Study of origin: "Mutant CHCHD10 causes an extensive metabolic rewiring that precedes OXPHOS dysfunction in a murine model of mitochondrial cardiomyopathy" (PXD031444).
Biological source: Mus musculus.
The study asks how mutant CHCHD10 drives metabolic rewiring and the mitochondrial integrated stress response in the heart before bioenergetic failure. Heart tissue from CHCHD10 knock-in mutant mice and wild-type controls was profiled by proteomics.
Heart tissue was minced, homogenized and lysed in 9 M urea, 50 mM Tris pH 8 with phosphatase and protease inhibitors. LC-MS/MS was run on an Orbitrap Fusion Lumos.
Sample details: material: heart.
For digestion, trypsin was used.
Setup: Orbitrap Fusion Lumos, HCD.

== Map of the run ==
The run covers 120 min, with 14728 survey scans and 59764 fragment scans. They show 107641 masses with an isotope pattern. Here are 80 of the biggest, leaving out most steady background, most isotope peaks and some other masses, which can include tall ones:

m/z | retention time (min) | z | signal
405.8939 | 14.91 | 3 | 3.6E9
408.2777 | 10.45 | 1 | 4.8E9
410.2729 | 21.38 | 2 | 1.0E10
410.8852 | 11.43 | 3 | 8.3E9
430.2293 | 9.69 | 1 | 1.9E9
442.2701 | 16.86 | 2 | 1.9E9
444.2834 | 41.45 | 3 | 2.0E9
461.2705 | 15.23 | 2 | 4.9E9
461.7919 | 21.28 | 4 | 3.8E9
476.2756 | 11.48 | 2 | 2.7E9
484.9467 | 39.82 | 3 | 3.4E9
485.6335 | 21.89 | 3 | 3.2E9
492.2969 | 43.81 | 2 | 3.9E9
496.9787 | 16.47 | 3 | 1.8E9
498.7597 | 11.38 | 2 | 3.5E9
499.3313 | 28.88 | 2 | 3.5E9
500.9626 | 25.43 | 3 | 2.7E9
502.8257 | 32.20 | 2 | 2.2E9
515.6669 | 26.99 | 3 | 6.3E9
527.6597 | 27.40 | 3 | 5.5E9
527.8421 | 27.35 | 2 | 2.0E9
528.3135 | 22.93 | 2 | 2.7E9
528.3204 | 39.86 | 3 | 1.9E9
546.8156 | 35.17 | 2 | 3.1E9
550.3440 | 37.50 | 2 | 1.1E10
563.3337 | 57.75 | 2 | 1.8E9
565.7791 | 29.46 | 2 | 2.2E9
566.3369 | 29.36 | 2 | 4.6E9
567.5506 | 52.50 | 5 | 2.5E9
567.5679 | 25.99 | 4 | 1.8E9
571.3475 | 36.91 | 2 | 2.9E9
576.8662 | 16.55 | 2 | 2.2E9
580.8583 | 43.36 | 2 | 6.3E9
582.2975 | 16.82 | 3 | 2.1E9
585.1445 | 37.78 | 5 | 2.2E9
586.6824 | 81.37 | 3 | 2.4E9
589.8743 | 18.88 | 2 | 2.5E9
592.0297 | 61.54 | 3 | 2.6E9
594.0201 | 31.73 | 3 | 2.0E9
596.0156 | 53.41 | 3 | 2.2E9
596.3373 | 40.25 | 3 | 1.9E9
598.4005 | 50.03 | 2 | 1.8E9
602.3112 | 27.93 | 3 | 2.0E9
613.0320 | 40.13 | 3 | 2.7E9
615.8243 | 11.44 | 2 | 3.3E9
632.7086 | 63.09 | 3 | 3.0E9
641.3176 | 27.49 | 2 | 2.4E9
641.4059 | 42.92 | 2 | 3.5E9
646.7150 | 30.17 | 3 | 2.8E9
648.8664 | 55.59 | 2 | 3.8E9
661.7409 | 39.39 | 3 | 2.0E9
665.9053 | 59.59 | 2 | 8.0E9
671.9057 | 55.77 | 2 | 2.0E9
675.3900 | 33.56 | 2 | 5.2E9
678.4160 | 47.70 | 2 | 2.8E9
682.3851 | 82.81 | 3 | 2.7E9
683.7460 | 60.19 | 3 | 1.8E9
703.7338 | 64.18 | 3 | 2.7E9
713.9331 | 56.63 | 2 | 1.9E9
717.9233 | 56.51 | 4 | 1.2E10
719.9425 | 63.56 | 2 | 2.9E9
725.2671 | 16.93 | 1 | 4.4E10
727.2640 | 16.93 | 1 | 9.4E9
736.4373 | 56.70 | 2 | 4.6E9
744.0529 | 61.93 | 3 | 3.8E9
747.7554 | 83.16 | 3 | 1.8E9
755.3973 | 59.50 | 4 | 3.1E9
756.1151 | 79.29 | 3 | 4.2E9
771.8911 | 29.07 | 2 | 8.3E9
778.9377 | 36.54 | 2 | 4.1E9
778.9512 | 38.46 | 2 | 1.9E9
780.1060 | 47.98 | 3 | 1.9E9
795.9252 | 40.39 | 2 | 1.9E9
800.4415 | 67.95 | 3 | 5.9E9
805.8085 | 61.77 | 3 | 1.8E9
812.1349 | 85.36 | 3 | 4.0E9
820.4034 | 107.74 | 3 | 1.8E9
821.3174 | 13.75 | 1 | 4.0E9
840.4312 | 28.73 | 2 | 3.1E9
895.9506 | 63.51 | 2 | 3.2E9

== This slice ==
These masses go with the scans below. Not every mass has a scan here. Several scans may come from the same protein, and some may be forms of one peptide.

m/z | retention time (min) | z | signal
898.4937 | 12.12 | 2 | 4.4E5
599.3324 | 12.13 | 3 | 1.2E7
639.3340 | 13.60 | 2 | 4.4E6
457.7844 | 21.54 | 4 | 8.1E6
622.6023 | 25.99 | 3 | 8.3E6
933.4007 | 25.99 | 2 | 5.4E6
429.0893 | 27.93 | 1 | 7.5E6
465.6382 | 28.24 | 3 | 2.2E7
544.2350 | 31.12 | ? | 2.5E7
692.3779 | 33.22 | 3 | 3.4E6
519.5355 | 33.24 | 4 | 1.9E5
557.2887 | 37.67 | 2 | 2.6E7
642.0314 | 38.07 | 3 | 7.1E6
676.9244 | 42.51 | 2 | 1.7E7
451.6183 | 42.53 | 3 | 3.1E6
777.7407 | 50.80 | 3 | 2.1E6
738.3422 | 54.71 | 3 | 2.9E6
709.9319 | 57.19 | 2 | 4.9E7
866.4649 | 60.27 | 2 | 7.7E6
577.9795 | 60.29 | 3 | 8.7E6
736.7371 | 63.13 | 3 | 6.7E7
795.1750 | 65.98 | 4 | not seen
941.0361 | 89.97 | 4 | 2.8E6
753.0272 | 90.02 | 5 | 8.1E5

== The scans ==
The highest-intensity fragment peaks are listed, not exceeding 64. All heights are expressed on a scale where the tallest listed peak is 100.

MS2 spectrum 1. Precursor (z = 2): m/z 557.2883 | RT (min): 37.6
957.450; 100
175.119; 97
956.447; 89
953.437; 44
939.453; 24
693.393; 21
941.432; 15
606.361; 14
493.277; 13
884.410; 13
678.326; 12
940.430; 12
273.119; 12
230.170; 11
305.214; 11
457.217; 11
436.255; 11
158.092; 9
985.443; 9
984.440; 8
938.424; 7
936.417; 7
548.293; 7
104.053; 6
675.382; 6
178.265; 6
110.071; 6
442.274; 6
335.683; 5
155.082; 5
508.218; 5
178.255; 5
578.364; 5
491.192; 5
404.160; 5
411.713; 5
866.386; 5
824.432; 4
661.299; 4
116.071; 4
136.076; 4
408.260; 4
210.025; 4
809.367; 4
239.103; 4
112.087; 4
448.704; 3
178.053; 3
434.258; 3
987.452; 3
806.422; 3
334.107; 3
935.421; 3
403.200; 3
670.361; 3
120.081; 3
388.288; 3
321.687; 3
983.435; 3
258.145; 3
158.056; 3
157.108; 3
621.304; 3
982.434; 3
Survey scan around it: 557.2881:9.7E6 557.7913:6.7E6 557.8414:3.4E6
Potential peptides:
1. (tmtpro)-MGLSMDR [99%]
Source protein: Heterogeneous nuclear ribonucleoprotein M (Hnrnpm, Q9D0E1) (or a close relative)
Annotation:
175.119  y1
939.453  b6
693.393  b4
606.361  b3
493.277  b2
678.326  y6
273.119  y2-NH3
305.214  cleaved tag
436.255  b1
158.092  y1-NH3
104.053  M immonium
675.382  b4-H2O
508.218  y4
578.364  a3
491.192  y4-NH3
404.160  y3-NH3
824.432  b5
661.299  y6-NH3
408.260  a1
112.087  R-NH3 immonium
806.422  b5-H2O
334.107  SMD internal
258.145  GLS internal
157.108  y1-H2O
621.304  y5

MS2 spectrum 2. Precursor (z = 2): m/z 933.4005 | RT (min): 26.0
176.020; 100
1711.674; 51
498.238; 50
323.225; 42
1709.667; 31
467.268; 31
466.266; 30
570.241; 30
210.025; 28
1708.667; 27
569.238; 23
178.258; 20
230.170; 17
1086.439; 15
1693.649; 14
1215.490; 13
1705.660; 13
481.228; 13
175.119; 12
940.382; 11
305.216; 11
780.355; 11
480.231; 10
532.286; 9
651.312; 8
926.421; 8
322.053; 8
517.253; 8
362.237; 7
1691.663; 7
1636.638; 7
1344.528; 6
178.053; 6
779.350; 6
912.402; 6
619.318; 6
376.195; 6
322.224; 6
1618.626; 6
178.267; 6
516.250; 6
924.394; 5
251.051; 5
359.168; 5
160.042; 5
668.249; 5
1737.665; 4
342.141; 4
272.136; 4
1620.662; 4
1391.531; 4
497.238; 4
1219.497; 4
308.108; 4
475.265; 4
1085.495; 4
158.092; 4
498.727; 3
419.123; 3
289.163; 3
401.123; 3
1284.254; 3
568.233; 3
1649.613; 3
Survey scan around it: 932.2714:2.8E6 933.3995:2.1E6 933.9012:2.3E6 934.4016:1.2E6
Potential peptides:
1. (tmtpro)-GC(cam)EEC(cam)FC(cam)SGVSNR [99%]
Source protein: Laminin subunit alpha-2 (Lama2, Q60675)
Annotation:
1086.439  y9
1215.490  y10
175.119  y1
940.382  b5
305.216  cleaved tag
780.355  b4
532.286  y5
651.312  b3
926.421  y8
362.237  b1
1344.528  y11
779.350  y7
619.318  y6
376.195  y3
924.394  p-H2O++
359.168  y3-NH3
272.136  y2-NH3
1391.531  b9
475.265  y4
158.092  y1-NH3
289.163  y2

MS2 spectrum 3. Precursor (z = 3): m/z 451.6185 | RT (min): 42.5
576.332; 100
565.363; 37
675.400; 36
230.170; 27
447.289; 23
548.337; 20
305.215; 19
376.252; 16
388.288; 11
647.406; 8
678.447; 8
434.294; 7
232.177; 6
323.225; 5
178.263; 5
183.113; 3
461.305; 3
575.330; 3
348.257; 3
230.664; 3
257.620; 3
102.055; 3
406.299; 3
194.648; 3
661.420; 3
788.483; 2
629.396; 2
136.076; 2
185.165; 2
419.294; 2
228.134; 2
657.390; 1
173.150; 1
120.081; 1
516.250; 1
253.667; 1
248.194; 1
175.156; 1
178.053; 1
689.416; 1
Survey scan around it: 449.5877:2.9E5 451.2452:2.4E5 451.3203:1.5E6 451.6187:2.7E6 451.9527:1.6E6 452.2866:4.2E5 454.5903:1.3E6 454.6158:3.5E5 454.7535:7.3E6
Potential peptides:
1. (tmtpro)-AAEVLNK(tmtpro) [95%]
Source protein: Heterogeneous nuclear ribonucleoprotein M (Hnrnpm, Q9D0E1)
Annotation:
576.332  b3
565.363  y2
675.400  b4
447.289  b2
548.337  a3
305.215  cleaved tag
376.252  b1
647.406  a4
678.447  y3
434.294  y1-NH3
348.257  a1
102.055  E immonium
661.420  y3-NH3
788.483  b5
419.294  a2
228.134  LN internal
657.390  b4-H2O

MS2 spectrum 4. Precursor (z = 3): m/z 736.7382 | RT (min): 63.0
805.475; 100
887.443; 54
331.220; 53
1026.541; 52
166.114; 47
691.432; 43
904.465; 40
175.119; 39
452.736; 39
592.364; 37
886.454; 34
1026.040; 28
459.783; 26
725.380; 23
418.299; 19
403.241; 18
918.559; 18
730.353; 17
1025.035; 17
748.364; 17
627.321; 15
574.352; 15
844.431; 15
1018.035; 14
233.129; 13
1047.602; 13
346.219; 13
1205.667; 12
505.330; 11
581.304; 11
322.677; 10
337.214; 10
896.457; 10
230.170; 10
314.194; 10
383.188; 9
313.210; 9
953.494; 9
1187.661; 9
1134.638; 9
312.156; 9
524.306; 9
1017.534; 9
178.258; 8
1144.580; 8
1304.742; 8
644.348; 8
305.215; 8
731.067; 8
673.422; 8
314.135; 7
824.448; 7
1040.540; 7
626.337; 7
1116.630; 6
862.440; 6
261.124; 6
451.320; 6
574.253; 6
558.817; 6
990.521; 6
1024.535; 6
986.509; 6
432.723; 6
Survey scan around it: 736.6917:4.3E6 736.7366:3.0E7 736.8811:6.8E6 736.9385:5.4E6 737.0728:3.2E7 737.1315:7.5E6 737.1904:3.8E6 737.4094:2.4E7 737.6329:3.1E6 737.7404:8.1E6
Potential peptides:
1. (tmtpro)-LSSVNLESAVPYPTDRR [99%]
Source protein: Laminin subunit alpha-2 (Lama2, Q60675)
Annotation:
805.475  b5
887.443  y7-NH3
331.220  y2
166.114  y2++
691.432  b4
904.465  y7
175.119  y1
452.736  y7++
592.364  b3
886.454  y7-H2O
418.299  b1
918.559  b6
730.353  PYPTDR internal
627.321  y5-NH3
574.352  b3-H2O
233.129  PY-CO internal
1047.602  b7
1205.667  b9
505.330  b2
581.304  y10++
322.677  y5++
314.194  y2-NH3
313.210  y2-H2O
1187.661  b9-H2O
1134.638  b8
1144.580  y10-NH3
1304.742  b10
644.348  y5
305.215  cleaved tag
731.067  p-NH3+++
673.422  b4-H2O
314.135  PTD internal
626.337  y5-H2O
1116.630  b8-H2O
261.124  PY internal
574.253  PYPTD internal
986.509  y8-NH3

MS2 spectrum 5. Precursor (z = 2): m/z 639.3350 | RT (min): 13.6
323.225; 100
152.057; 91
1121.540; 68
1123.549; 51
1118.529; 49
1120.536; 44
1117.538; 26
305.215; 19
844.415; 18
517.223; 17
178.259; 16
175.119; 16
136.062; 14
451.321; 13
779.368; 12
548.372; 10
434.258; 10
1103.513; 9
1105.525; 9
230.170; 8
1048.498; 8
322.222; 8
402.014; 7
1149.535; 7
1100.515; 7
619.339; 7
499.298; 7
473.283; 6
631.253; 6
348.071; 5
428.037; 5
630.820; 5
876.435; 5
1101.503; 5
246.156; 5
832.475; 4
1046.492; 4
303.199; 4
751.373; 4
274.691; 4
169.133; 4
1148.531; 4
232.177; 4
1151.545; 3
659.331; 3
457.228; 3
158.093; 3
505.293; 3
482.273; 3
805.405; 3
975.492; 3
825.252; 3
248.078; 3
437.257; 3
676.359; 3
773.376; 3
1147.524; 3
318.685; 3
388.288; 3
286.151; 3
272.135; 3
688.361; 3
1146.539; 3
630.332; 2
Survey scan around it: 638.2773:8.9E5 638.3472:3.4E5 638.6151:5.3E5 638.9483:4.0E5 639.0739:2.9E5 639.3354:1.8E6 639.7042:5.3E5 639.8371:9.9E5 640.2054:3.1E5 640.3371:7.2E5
Potential peptides:
1. (tmtpro)-EANC(cam)PVGAR [90%]
Source protein: Collagen alpha-6(VI) chain (Col6a6, Q8C6K9)
Annotation:
305.215  cleaved tag
844.415  y8
175.119  y1
779.368  b4
434.258  b1
619.339  b3
499.298  y5
630.820  p-NH3++
876.435  b5
246.156  y2
751.373  a4
659.331  y6
158.093  y1-NH3
505.293  b2
482.273  y5-NH3
975.492  b6
773.376  y7
286.151  y3-NH3
630.332  p-H2O++

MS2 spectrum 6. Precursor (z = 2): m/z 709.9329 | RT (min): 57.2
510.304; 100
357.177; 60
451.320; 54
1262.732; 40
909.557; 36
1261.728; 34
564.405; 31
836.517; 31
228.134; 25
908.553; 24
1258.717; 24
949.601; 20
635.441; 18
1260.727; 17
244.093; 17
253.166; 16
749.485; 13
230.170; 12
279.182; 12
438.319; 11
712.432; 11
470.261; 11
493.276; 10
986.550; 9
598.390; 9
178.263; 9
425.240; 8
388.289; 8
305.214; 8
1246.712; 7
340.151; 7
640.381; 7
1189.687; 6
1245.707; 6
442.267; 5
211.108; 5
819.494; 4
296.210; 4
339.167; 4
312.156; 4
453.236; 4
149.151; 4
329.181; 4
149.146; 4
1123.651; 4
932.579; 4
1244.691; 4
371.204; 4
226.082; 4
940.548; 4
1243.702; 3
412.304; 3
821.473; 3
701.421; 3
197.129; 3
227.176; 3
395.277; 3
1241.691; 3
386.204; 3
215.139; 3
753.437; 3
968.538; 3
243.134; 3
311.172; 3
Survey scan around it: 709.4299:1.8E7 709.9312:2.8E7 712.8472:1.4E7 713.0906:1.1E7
Potential peptides:
1. INEILSNALK(tmtpro) [99%]
Source protein: Heterogeneous nuclear ribonucleoprotein M (Hnrnpm, Q9D0E1)
Annotation:
357.177  b3
451.320  y1
564.405  y2
836.517  y5
228.134  b2
949.601  y6
635.441  y3
749.485  y4
470.261  b4
305.214  cleaved tag
340.151  b3-NH3
442.267  a4
211.108  b2-NH3
819.494  y5-NH3
339.167  b3-H2O
453.236  b4-NH3
329.181  a3
932.579  y6-NH3
940.548  a9
701.421  p-NH3++
386.204  LSNA internal
968.538  b9

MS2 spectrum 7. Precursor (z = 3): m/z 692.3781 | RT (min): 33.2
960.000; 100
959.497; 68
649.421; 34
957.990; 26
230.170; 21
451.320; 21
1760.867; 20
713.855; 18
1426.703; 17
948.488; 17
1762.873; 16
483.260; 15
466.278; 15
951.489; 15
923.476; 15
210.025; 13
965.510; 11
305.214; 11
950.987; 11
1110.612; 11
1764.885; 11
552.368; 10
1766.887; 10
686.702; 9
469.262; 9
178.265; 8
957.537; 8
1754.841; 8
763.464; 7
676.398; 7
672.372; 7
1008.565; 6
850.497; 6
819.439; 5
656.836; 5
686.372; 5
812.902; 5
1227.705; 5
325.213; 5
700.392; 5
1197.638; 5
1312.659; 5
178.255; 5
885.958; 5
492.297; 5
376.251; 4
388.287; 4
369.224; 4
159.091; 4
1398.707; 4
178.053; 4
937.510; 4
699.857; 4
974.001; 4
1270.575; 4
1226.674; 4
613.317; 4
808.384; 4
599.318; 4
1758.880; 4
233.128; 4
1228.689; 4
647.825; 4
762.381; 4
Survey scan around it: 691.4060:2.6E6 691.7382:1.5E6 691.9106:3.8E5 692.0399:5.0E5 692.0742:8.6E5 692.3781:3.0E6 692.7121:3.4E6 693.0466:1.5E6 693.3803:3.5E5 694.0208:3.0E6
Potential peptides:
1. (tmtpro)-GGNRFEPYSNPTK(tmtpro) [99%]
Source protein: Heterogeneous nuclear ribonucleoprotein M (Hnrnpm, Q9D0E1)
Annotation:
649.421  y3
451.320  y1
713.855  b10++
1426.703  b10
948.488  b6-NH3
483.260  b6++
965.510  b6
305.214  cleaved tag
1110.612  y7
552.368  y2
686.702  p-NH3+++
763.464  y4
672.372  b4-NH3
850.497  y5
819.439  b5-NH3
656.836  b9++
686.372  p-H2O+++
812.902  b12++
325.213  y3++
1312.659  b9
1398.707  a10
613.317  b8++
647.825  b9-H2O++
762.381  b11++

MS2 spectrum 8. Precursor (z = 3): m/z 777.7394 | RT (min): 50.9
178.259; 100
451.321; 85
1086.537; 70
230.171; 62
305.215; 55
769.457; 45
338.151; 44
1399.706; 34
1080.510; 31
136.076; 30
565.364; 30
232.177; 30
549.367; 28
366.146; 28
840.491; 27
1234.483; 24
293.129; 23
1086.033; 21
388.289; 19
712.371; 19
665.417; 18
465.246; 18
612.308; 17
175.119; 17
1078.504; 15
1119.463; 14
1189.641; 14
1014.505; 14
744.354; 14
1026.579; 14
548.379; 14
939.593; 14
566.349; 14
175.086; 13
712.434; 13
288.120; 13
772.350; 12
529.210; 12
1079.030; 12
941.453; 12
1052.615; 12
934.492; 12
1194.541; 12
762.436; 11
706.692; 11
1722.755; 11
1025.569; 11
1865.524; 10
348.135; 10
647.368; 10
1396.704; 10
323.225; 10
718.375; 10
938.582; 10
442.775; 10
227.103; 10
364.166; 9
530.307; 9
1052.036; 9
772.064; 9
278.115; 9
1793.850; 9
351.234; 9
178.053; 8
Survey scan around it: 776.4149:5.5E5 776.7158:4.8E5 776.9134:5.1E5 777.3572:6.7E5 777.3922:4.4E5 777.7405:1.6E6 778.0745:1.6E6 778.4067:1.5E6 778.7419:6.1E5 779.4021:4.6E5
Potential peptides:
1. (tmtpro)-C(cam)FC(cam)MTDDK(tmtpro)VDK(tmtpro) [99%]
Source protein: Ankyrin-2 (Ank2, Q8C8R3)
Annotation:
451.321  y1
305.215  cleaved tag
549.367  y4++
1234.483  b7
665.417  y3
465.246  b1
612.308  b2
1119.463  b6
744.354  a3
566.349  y2
772.350  b3
772.064  p-NH3+++

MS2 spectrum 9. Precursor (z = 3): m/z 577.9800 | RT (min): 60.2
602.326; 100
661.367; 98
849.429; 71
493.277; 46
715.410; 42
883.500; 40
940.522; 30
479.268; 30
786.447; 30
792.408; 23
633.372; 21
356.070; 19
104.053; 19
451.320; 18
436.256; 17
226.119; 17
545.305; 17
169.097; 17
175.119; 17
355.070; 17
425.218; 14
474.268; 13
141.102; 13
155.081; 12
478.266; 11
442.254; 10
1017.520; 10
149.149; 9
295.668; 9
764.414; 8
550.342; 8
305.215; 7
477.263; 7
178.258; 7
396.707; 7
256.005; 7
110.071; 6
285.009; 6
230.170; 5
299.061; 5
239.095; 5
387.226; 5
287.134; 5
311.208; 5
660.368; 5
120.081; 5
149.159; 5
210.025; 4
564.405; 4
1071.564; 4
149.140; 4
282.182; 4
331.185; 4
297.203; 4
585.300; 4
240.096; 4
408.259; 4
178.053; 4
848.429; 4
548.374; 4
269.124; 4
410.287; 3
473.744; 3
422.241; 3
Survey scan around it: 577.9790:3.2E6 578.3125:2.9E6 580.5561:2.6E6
Potential peptides:
1. (tmtpro)-MGPAMGPALGAGIER [99%]
Source protein: Heterogeneous nuclear ribonucleoprotein M (Hnrnpm, Q9D0E1)
Annotation:
602.326  y6
661.367  b4
849.429  b6
493.277  b2
715.410  y7
883.500  y9
940.522  y10
786.447  y8
792.408  b5
633.372  a4
104.053  M immonium
436.256  b1
226.119  GPA internal
545.305  y5
169.097  PA internal
175.119  y1
474.268  y4
141.102  PA-CO internal
155.081  GP internal
442.254  y9++
1017.520  b8
764.414  a5
305.215  cleaved tag
287.134  y2-NH3
1071.564  y11
282.182  PAL internal
585.300  y6-NH3
408.259  a1

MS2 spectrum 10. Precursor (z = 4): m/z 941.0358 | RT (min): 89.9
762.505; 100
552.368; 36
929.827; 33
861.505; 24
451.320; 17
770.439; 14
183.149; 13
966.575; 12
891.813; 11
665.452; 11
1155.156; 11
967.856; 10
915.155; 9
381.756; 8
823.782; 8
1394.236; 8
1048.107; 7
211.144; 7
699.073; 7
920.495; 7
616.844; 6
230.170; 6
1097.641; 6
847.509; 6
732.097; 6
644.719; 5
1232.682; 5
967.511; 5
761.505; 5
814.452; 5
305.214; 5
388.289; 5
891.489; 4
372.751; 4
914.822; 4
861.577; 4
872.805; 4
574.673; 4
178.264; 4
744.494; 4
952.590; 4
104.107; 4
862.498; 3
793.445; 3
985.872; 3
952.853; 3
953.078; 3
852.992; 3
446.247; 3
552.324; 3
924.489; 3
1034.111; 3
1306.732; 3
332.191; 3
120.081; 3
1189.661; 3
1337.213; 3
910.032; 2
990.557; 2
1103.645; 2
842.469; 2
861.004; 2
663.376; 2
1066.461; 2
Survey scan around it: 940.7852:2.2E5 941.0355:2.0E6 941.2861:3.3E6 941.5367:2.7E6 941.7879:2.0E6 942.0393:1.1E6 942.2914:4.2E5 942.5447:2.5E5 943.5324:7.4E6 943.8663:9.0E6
Potential peptides:
1. (tmtpro)-SRDVEVLEGK(tmtpro)PIYVDC(cam)FGNLVPLTK(tmtpro) [99%]
Source protein: Ankyrin-2 (Ank2, Q8C8R3)
Annotation:
762.505  y4
552.368  y2
929.827  b19+++
861.505  b10++
451.320  y1
770.439  b15+++
183.149  PI-CO internal
966.575  b12++
891.813  b18+++
665.452  y3
1155.156  b15++
381.756  y4++
823.782  b16+++
1394.236  b19++
1048.107  b13++
211.144  PI internal
699.073  b13+++
616.844  b8++
1097.641  b14++
732.097  b14+++
644.719  b12+++
1232.682  b8
305.214  cleaved tag
891.489  b5
372.751  y4-H2O++
861.577  y5
872.805  b17+++
574.673  b10+++
744.494  y4-H2O
852.992  b10-NH3++
446.247  b5++
552.324  b7++
332.191  b3++
120.081  F immonium
1337.213  b18++
910.032  b11++
990.557  b6
1103.645  b7
663.376  b3

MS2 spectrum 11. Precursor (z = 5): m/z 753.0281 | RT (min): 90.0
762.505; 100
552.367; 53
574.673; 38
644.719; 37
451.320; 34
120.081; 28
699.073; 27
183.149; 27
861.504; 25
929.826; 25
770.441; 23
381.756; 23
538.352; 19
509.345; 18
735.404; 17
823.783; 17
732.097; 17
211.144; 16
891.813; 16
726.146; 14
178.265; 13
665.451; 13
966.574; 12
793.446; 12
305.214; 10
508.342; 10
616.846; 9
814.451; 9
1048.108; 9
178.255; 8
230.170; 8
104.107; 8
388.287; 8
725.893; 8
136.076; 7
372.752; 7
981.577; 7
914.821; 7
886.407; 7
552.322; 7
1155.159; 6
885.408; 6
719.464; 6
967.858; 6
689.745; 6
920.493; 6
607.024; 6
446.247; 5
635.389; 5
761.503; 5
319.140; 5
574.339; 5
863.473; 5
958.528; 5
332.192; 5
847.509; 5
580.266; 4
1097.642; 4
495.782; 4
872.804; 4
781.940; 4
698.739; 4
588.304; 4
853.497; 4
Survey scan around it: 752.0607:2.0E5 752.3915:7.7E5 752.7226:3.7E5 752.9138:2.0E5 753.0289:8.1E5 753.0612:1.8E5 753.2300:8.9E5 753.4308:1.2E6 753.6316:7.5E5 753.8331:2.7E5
The same neutral mass as scan 10, in a different charge state and at about the same time. Recurring here: scan 10's b17+++, b18+++, b19+++, y1, y2, y3, y4 and y4++.
Potential peptides:
1. (tmtpro)-SRDVEVLEGK(tmtpro)PIYVDC(cam)FGNLVPLTK(tmtpro) [99%]
Source protein: Ankyrin-2 (Ank2, Q8C8R3)
Annotation:
762.505  y4
552.367  y2
574.673  b10+++
644.719  b12+++
451.320  y1
120.081  F immonium
699.073  b13+++
183.149  PI-CO internal
861.504  b10++
929.826  b19+++
770.441  b15+++
381.756  y4++
823.783  b16+++
732.097  b14+++
211.144  PI internal
891.813  b18+++
665.451  y3
966.574  b12++
305.214  cleaved tag
616.846  b8++
1048.108  b13++
136.076  Y immonium
372.752  y4-H2O++
552.322  b7++
1155.159  b15++
607.024  b11+++
446.247  b5++
319.140  FGN internal
332.192  b3++
1097.642  b14++
495.782  b6++
872.804  b17+++
588.304  PIYVD internal

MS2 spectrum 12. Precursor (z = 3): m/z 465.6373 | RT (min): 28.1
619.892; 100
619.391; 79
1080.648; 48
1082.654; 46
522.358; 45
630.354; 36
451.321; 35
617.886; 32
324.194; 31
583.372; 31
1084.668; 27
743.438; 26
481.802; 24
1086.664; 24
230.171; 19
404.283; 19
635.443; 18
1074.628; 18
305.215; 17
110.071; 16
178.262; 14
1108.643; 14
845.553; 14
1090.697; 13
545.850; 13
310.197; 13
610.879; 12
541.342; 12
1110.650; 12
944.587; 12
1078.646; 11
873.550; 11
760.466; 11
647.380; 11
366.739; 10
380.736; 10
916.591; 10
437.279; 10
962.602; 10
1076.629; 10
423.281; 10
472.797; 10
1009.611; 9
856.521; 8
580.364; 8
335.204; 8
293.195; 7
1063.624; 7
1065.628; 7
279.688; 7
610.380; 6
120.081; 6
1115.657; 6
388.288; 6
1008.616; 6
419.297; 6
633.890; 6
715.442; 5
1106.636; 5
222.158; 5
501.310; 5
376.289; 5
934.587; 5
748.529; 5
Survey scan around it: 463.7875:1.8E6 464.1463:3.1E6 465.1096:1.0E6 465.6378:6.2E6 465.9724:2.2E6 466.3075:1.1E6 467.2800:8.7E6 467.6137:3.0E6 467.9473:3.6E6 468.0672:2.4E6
Potential peptides:
1. (tmtpro)-RGEIIAK(tmtpro) [75%]
2. none of these [25%]
Source protein: Heterogeneous nuclear ribonucleoprotein M (Hnrnpm, Q9D0E1), if the peptide is right
Annotation:
619.391  a3
522.358  y2
630.354  b3-NH3
451.321  y1
324.194  b3++
743.438  b4-NH3
635.443  y3
305.215  cleaved tag
845.553  a5
944.587  b6
873.550  b5
760.466  b4
647.380  b3
380.736  b4++
916.591  a6
437.279  b5++
472.797  b6++
856.521  b5-NH3
293.195  y5+++
501.310  b2-NH3
934.587  y6
748.529  y4

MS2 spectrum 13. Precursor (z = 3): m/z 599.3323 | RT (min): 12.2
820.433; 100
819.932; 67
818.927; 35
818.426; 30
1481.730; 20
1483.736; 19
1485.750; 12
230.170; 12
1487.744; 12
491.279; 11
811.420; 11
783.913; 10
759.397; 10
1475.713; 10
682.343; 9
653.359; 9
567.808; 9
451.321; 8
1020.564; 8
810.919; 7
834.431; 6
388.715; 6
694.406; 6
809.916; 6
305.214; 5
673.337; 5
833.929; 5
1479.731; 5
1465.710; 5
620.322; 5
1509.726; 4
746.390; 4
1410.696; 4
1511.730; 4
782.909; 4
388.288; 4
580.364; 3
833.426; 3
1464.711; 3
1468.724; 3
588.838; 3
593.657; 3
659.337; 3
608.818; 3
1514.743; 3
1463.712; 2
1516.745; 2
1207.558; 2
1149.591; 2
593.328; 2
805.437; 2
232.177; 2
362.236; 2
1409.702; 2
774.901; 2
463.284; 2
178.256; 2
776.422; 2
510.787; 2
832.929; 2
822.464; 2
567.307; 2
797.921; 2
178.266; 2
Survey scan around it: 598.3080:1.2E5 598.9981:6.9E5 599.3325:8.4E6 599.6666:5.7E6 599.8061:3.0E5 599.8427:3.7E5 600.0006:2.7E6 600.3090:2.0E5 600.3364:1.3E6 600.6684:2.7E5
Potential peptides:
1. (tmtpro)-GEERPTQNEK(tmtpro) [99%]
Source protein: Heterogeneous nuclear ribonucleoprotein M (Hnrnpm, Q9D0E1)
Annotation:
491.279  b2
759.397  b4-NH3
653.359  y8++
451.321  y1
1020.564  y6
388.715  b4++
694.406  y3
305.214  cleaved tag
673.337  b9++
620.322  b3
580.364  y2
588.838  y7++
593.657  p-NH3+++
608.818  b8++
593.328  p-H2O+++
805.437  y4-NH3
362.236  b1
463.284  a2
776.422  b4
510.787  y6++
822.464  y4

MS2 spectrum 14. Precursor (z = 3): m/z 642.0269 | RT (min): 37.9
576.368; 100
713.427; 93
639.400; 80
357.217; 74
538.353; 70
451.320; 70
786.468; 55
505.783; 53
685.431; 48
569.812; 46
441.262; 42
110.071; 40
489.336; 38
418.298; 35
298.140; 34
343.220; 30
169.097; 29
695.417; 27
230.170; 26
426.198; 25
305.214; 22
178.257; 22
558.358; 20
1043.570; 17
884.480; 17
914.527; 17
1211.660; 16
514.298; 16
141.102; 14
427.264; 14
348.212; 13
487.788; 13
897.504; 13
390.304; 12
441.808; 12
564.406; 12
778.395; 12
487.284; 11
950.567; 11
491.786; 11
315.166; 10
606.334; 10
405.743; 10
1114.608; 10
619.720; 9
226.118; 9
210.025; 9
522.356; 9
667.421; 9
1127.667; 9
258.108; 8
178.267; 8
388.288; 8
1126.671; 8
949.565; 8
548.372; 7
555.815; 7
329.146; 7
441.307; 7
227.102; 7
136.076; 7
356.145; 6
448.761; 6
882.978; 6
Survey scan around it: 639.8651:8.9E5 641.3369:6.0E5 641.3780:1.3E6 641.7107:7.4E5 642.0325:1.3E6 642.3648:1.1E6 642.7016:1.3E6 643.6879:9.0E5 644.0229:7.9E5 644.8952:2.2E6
Potential peptides:
1. (tmtpro)-IASHPAEQFTSK(tmtpro) [90%]
Source protein: Collagen alpha-6(VI) chain (Col6a6, Q8C6K9)
Annotation:
576.368  b3
713.427  b4
639.400  y3
357.217  b4++
538.353  y2
451.320  y1
786.468  y4
505.783  b7++
685.431  a4
569.812  b8++
441.262  b6++
110.071  H immonium
489.336  b2
418.298  b1
298.140  PAE internal
169.097  PA internal
695.417  b4-H2O
426.198  PAEQ internal
305.214  cleaved tag
558.358  b3-H2O
1043.570  y6
914.527  y5
1211.660  y8
141.102  PA-CO internal
348.212  b4-H2O++
897.504  y5-NH3
390.304  a1
606.334  y8++
405.743  b5++
1114.608  y7
258.108  EQ internal
548.372  a3
329.146  AEQ internal
448.761  y5-H2O++

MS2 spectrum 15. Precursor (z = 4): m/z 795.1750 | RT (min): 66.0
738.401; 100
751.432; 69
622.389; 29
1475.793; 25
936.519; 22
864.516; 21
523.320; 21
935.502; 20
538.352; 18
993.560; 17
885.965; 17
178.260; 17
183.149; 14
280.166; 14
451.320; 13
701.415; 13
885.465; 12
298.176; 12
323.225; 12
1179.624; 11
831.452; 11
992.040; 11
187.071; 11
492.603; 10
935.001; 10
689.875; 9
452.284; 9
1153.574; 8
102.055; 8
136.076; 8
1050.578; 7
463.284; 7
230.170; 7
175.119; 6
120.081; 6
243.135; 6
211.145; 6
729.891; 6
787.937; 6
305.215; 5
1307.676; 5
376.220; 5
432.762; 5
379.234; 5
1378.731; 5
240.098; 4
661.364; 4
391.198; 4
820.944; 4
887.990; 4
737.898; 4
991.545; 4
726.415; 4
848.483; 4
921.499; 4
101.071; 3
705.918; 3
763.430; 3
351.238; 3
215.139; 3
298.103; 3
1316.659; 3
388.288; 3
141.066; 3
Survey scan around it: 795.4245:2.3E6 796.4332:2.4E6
Potential peptides:
1. (tmtpro)-TGPPSYAK(tmtpro)DDEVIC(cam)TSFYSK(tmtpro) [99%]
Source protein: Laminin subunit alpha-2 (Lama2, Q60675)
Annotation:
935.502  b12++ 13C
538.352  y2
885.965  b11++ 13C
451.320  y1
701.415  y3
885.465  b11++
831.452  y4-NH3
935.001  b12++
102.055  E immonium
136.076  Y immonium
463.284  b2
120.081  F immonium
305.215  cleaved tag
820.944  b10++
991.545  b13++
726.415  b5-H2O
848.483  y4
705.918  b8++
763.430  b9++

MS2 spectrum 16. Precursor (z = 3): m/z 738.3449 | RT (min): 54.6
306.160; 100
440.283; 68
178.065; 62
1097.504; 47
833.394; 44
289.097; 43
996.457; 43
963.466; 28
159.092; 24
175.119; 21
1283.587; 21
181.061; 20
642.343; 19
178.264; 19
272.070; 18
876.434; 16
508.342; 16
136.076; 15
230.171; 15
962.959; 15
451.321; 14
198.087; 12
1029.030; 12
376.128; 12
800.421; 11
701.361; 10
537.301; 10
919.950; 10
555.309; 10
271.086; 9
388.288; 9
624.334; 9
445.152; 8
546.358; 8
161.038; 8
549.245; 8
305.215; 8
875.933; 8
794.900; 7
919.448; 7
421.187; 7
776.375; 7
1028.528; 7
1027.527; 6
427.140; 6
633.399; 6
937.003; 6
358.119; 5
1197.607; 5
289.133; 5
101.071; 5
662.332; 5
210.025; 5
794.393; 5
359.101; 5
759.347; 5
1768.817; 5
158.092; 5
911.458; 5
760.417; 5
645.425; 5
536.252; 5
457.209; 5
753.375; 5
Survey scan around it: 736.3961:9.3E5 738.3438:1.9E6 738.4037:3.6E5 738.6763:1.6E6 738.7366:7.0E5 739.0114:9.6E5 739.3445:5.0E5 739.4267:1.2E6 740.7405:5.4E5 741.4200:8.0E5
Potential peptides:
1. (tmtpro)-C(cam)QSSYWTYGNIQDMR [99%]
Source protein: Laminin subunit alpha-2 (Lama2, Q60675)
Annotation:
306.160  y2
1097.504  y9
833.394  y7
996.457  y8
159.092  W immonium
175.119  y1
1283.587  y10
136.076  Y immonium
549.245  y4
305.215  cleaved tag
421.187  y3
776.375  y6
289.133  y2-NH3
101.071  Q immonium
662.332  y5
759.347  y6-NH3
158.092  y1-NH3

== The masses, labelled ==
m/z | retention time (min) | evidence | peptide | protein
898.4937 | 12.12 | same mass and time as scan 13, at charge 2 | (tmtpro)-GEERPTQNEK(tmtpro) | Hnrnpm
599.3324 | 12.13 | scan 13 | (tmtpro)-GEERPTQNEK(tmtpro) | Hnrnpm
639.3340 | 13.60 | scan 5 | (tmtpro)-EANC(cam)PVGAR | Col6a6
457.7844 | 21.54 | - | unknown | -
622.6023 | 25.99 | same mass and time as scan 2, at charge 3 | (tmtpro)-GC(cam)EEC(cam)FC(cam)SGVSNR | Lama2
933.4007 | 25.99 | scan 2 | (tmtpro)-GC(cam)EEC(cam)FC(cam)SGVSNR | Lama2
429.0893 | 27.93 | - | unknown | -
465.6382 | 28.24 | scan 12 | (tmtpro)-RGEIIAK(tmtpro) (uncertain) | Hnrnpm, if the peptide is right
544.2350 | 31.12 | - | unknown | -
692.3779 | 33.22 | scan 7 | (tmtpro)-GGNRFEPYSNPTK(tmtpro) | Hnrnpm
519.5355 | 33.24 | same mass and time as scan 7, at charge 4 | (tmtpro)-GGNRFEPYSNPTK(tmtpro) | Hnrnpm
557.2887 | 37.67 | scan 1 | (tmtpro)-MGLSMDR | Hnrnpm (or a close relative)
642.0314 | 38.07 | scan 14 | (tmtpro)-IASHPAEQFTSK(tmtpro) | Col6a6
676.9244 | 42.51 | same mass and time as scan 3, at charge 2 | (tmtpro)-AAEVLNK(tmtpro) | Hnrnpm
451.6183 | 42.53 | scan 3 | (tmtpro)-AAEVLNK(tmtpro) | Hnrnpm
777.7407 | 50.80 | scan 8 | (tmtpro)-C(cam)FC(cam)MTDDK(tmtpro)VDK(tmtpro) | Ank2
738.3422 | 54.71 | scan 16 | (tmtpro)-C(cam)QSSYWTYGNIQDMR | Lama2
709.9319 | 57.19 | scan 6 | INEILSNALK(tmtpro) | Hnrnpm
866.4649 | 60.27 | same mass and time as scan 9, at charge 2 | (tmtpro)-MGPAMGPALGAGIER | Hnrnpm
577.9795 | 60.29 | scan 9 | (tmtpro)-MGPAMGPALGAGIER | Hnrnpm
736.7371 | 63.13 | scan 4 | (tmtpro)-LSSVNLESAVPYPTDRR | Lama2
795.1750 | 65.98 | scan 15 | (tmtpro)-TGPPSYAK(tmtpro)DDEVIC(cam)TSFYSK(tmtpro) | Lama2
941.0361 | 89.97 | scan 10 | (tmtpro)-SRDVEVLEGK(tmtpro)PIYVDC(cam)FGNLVPLTK(tmtpro) | Ank2
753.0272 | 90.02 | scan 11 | (tmtpro)-SRDVEVLEGK(tmtpro)PIYVDC(cam)FGNLVPLTK(tmtpro) | Ank2

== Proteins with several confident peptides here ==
- Scans 1, 3, 6, 7, 9 and 13: 6 peptides of Heterogeneous nuclear ribonucleoprotein M (Hnrnpm, Q9D0E1). These scans cover residues 38-47, 56-68, 127-133, 371-380, 524-530 and 591-605 of its 729 residues. 1 of the peptides could also come from a close relative. Scan 12 may belong here too.
- Scans 2, 4, 15 and 16: 4 peptides of Laminin subunit alpha-2 (Lama2, Q60675). These scans cover residues 182-201, 510-537 and 696-712 of its 3118 residues.
- Scans 5 and 14: 2 peptides of Collagen alpha-6(VI) chain (Col6a6, Q8C6K9). These scans cover residues 377-388 and 1790-1798 of its 2265 residues.
- Scans 8, 10 and 11: 2 peptides of Ankyrin-2 (Ank2, Q8C8R3). These scans cover residues 1313-1323 and 1337-1361 of its 3898 residues.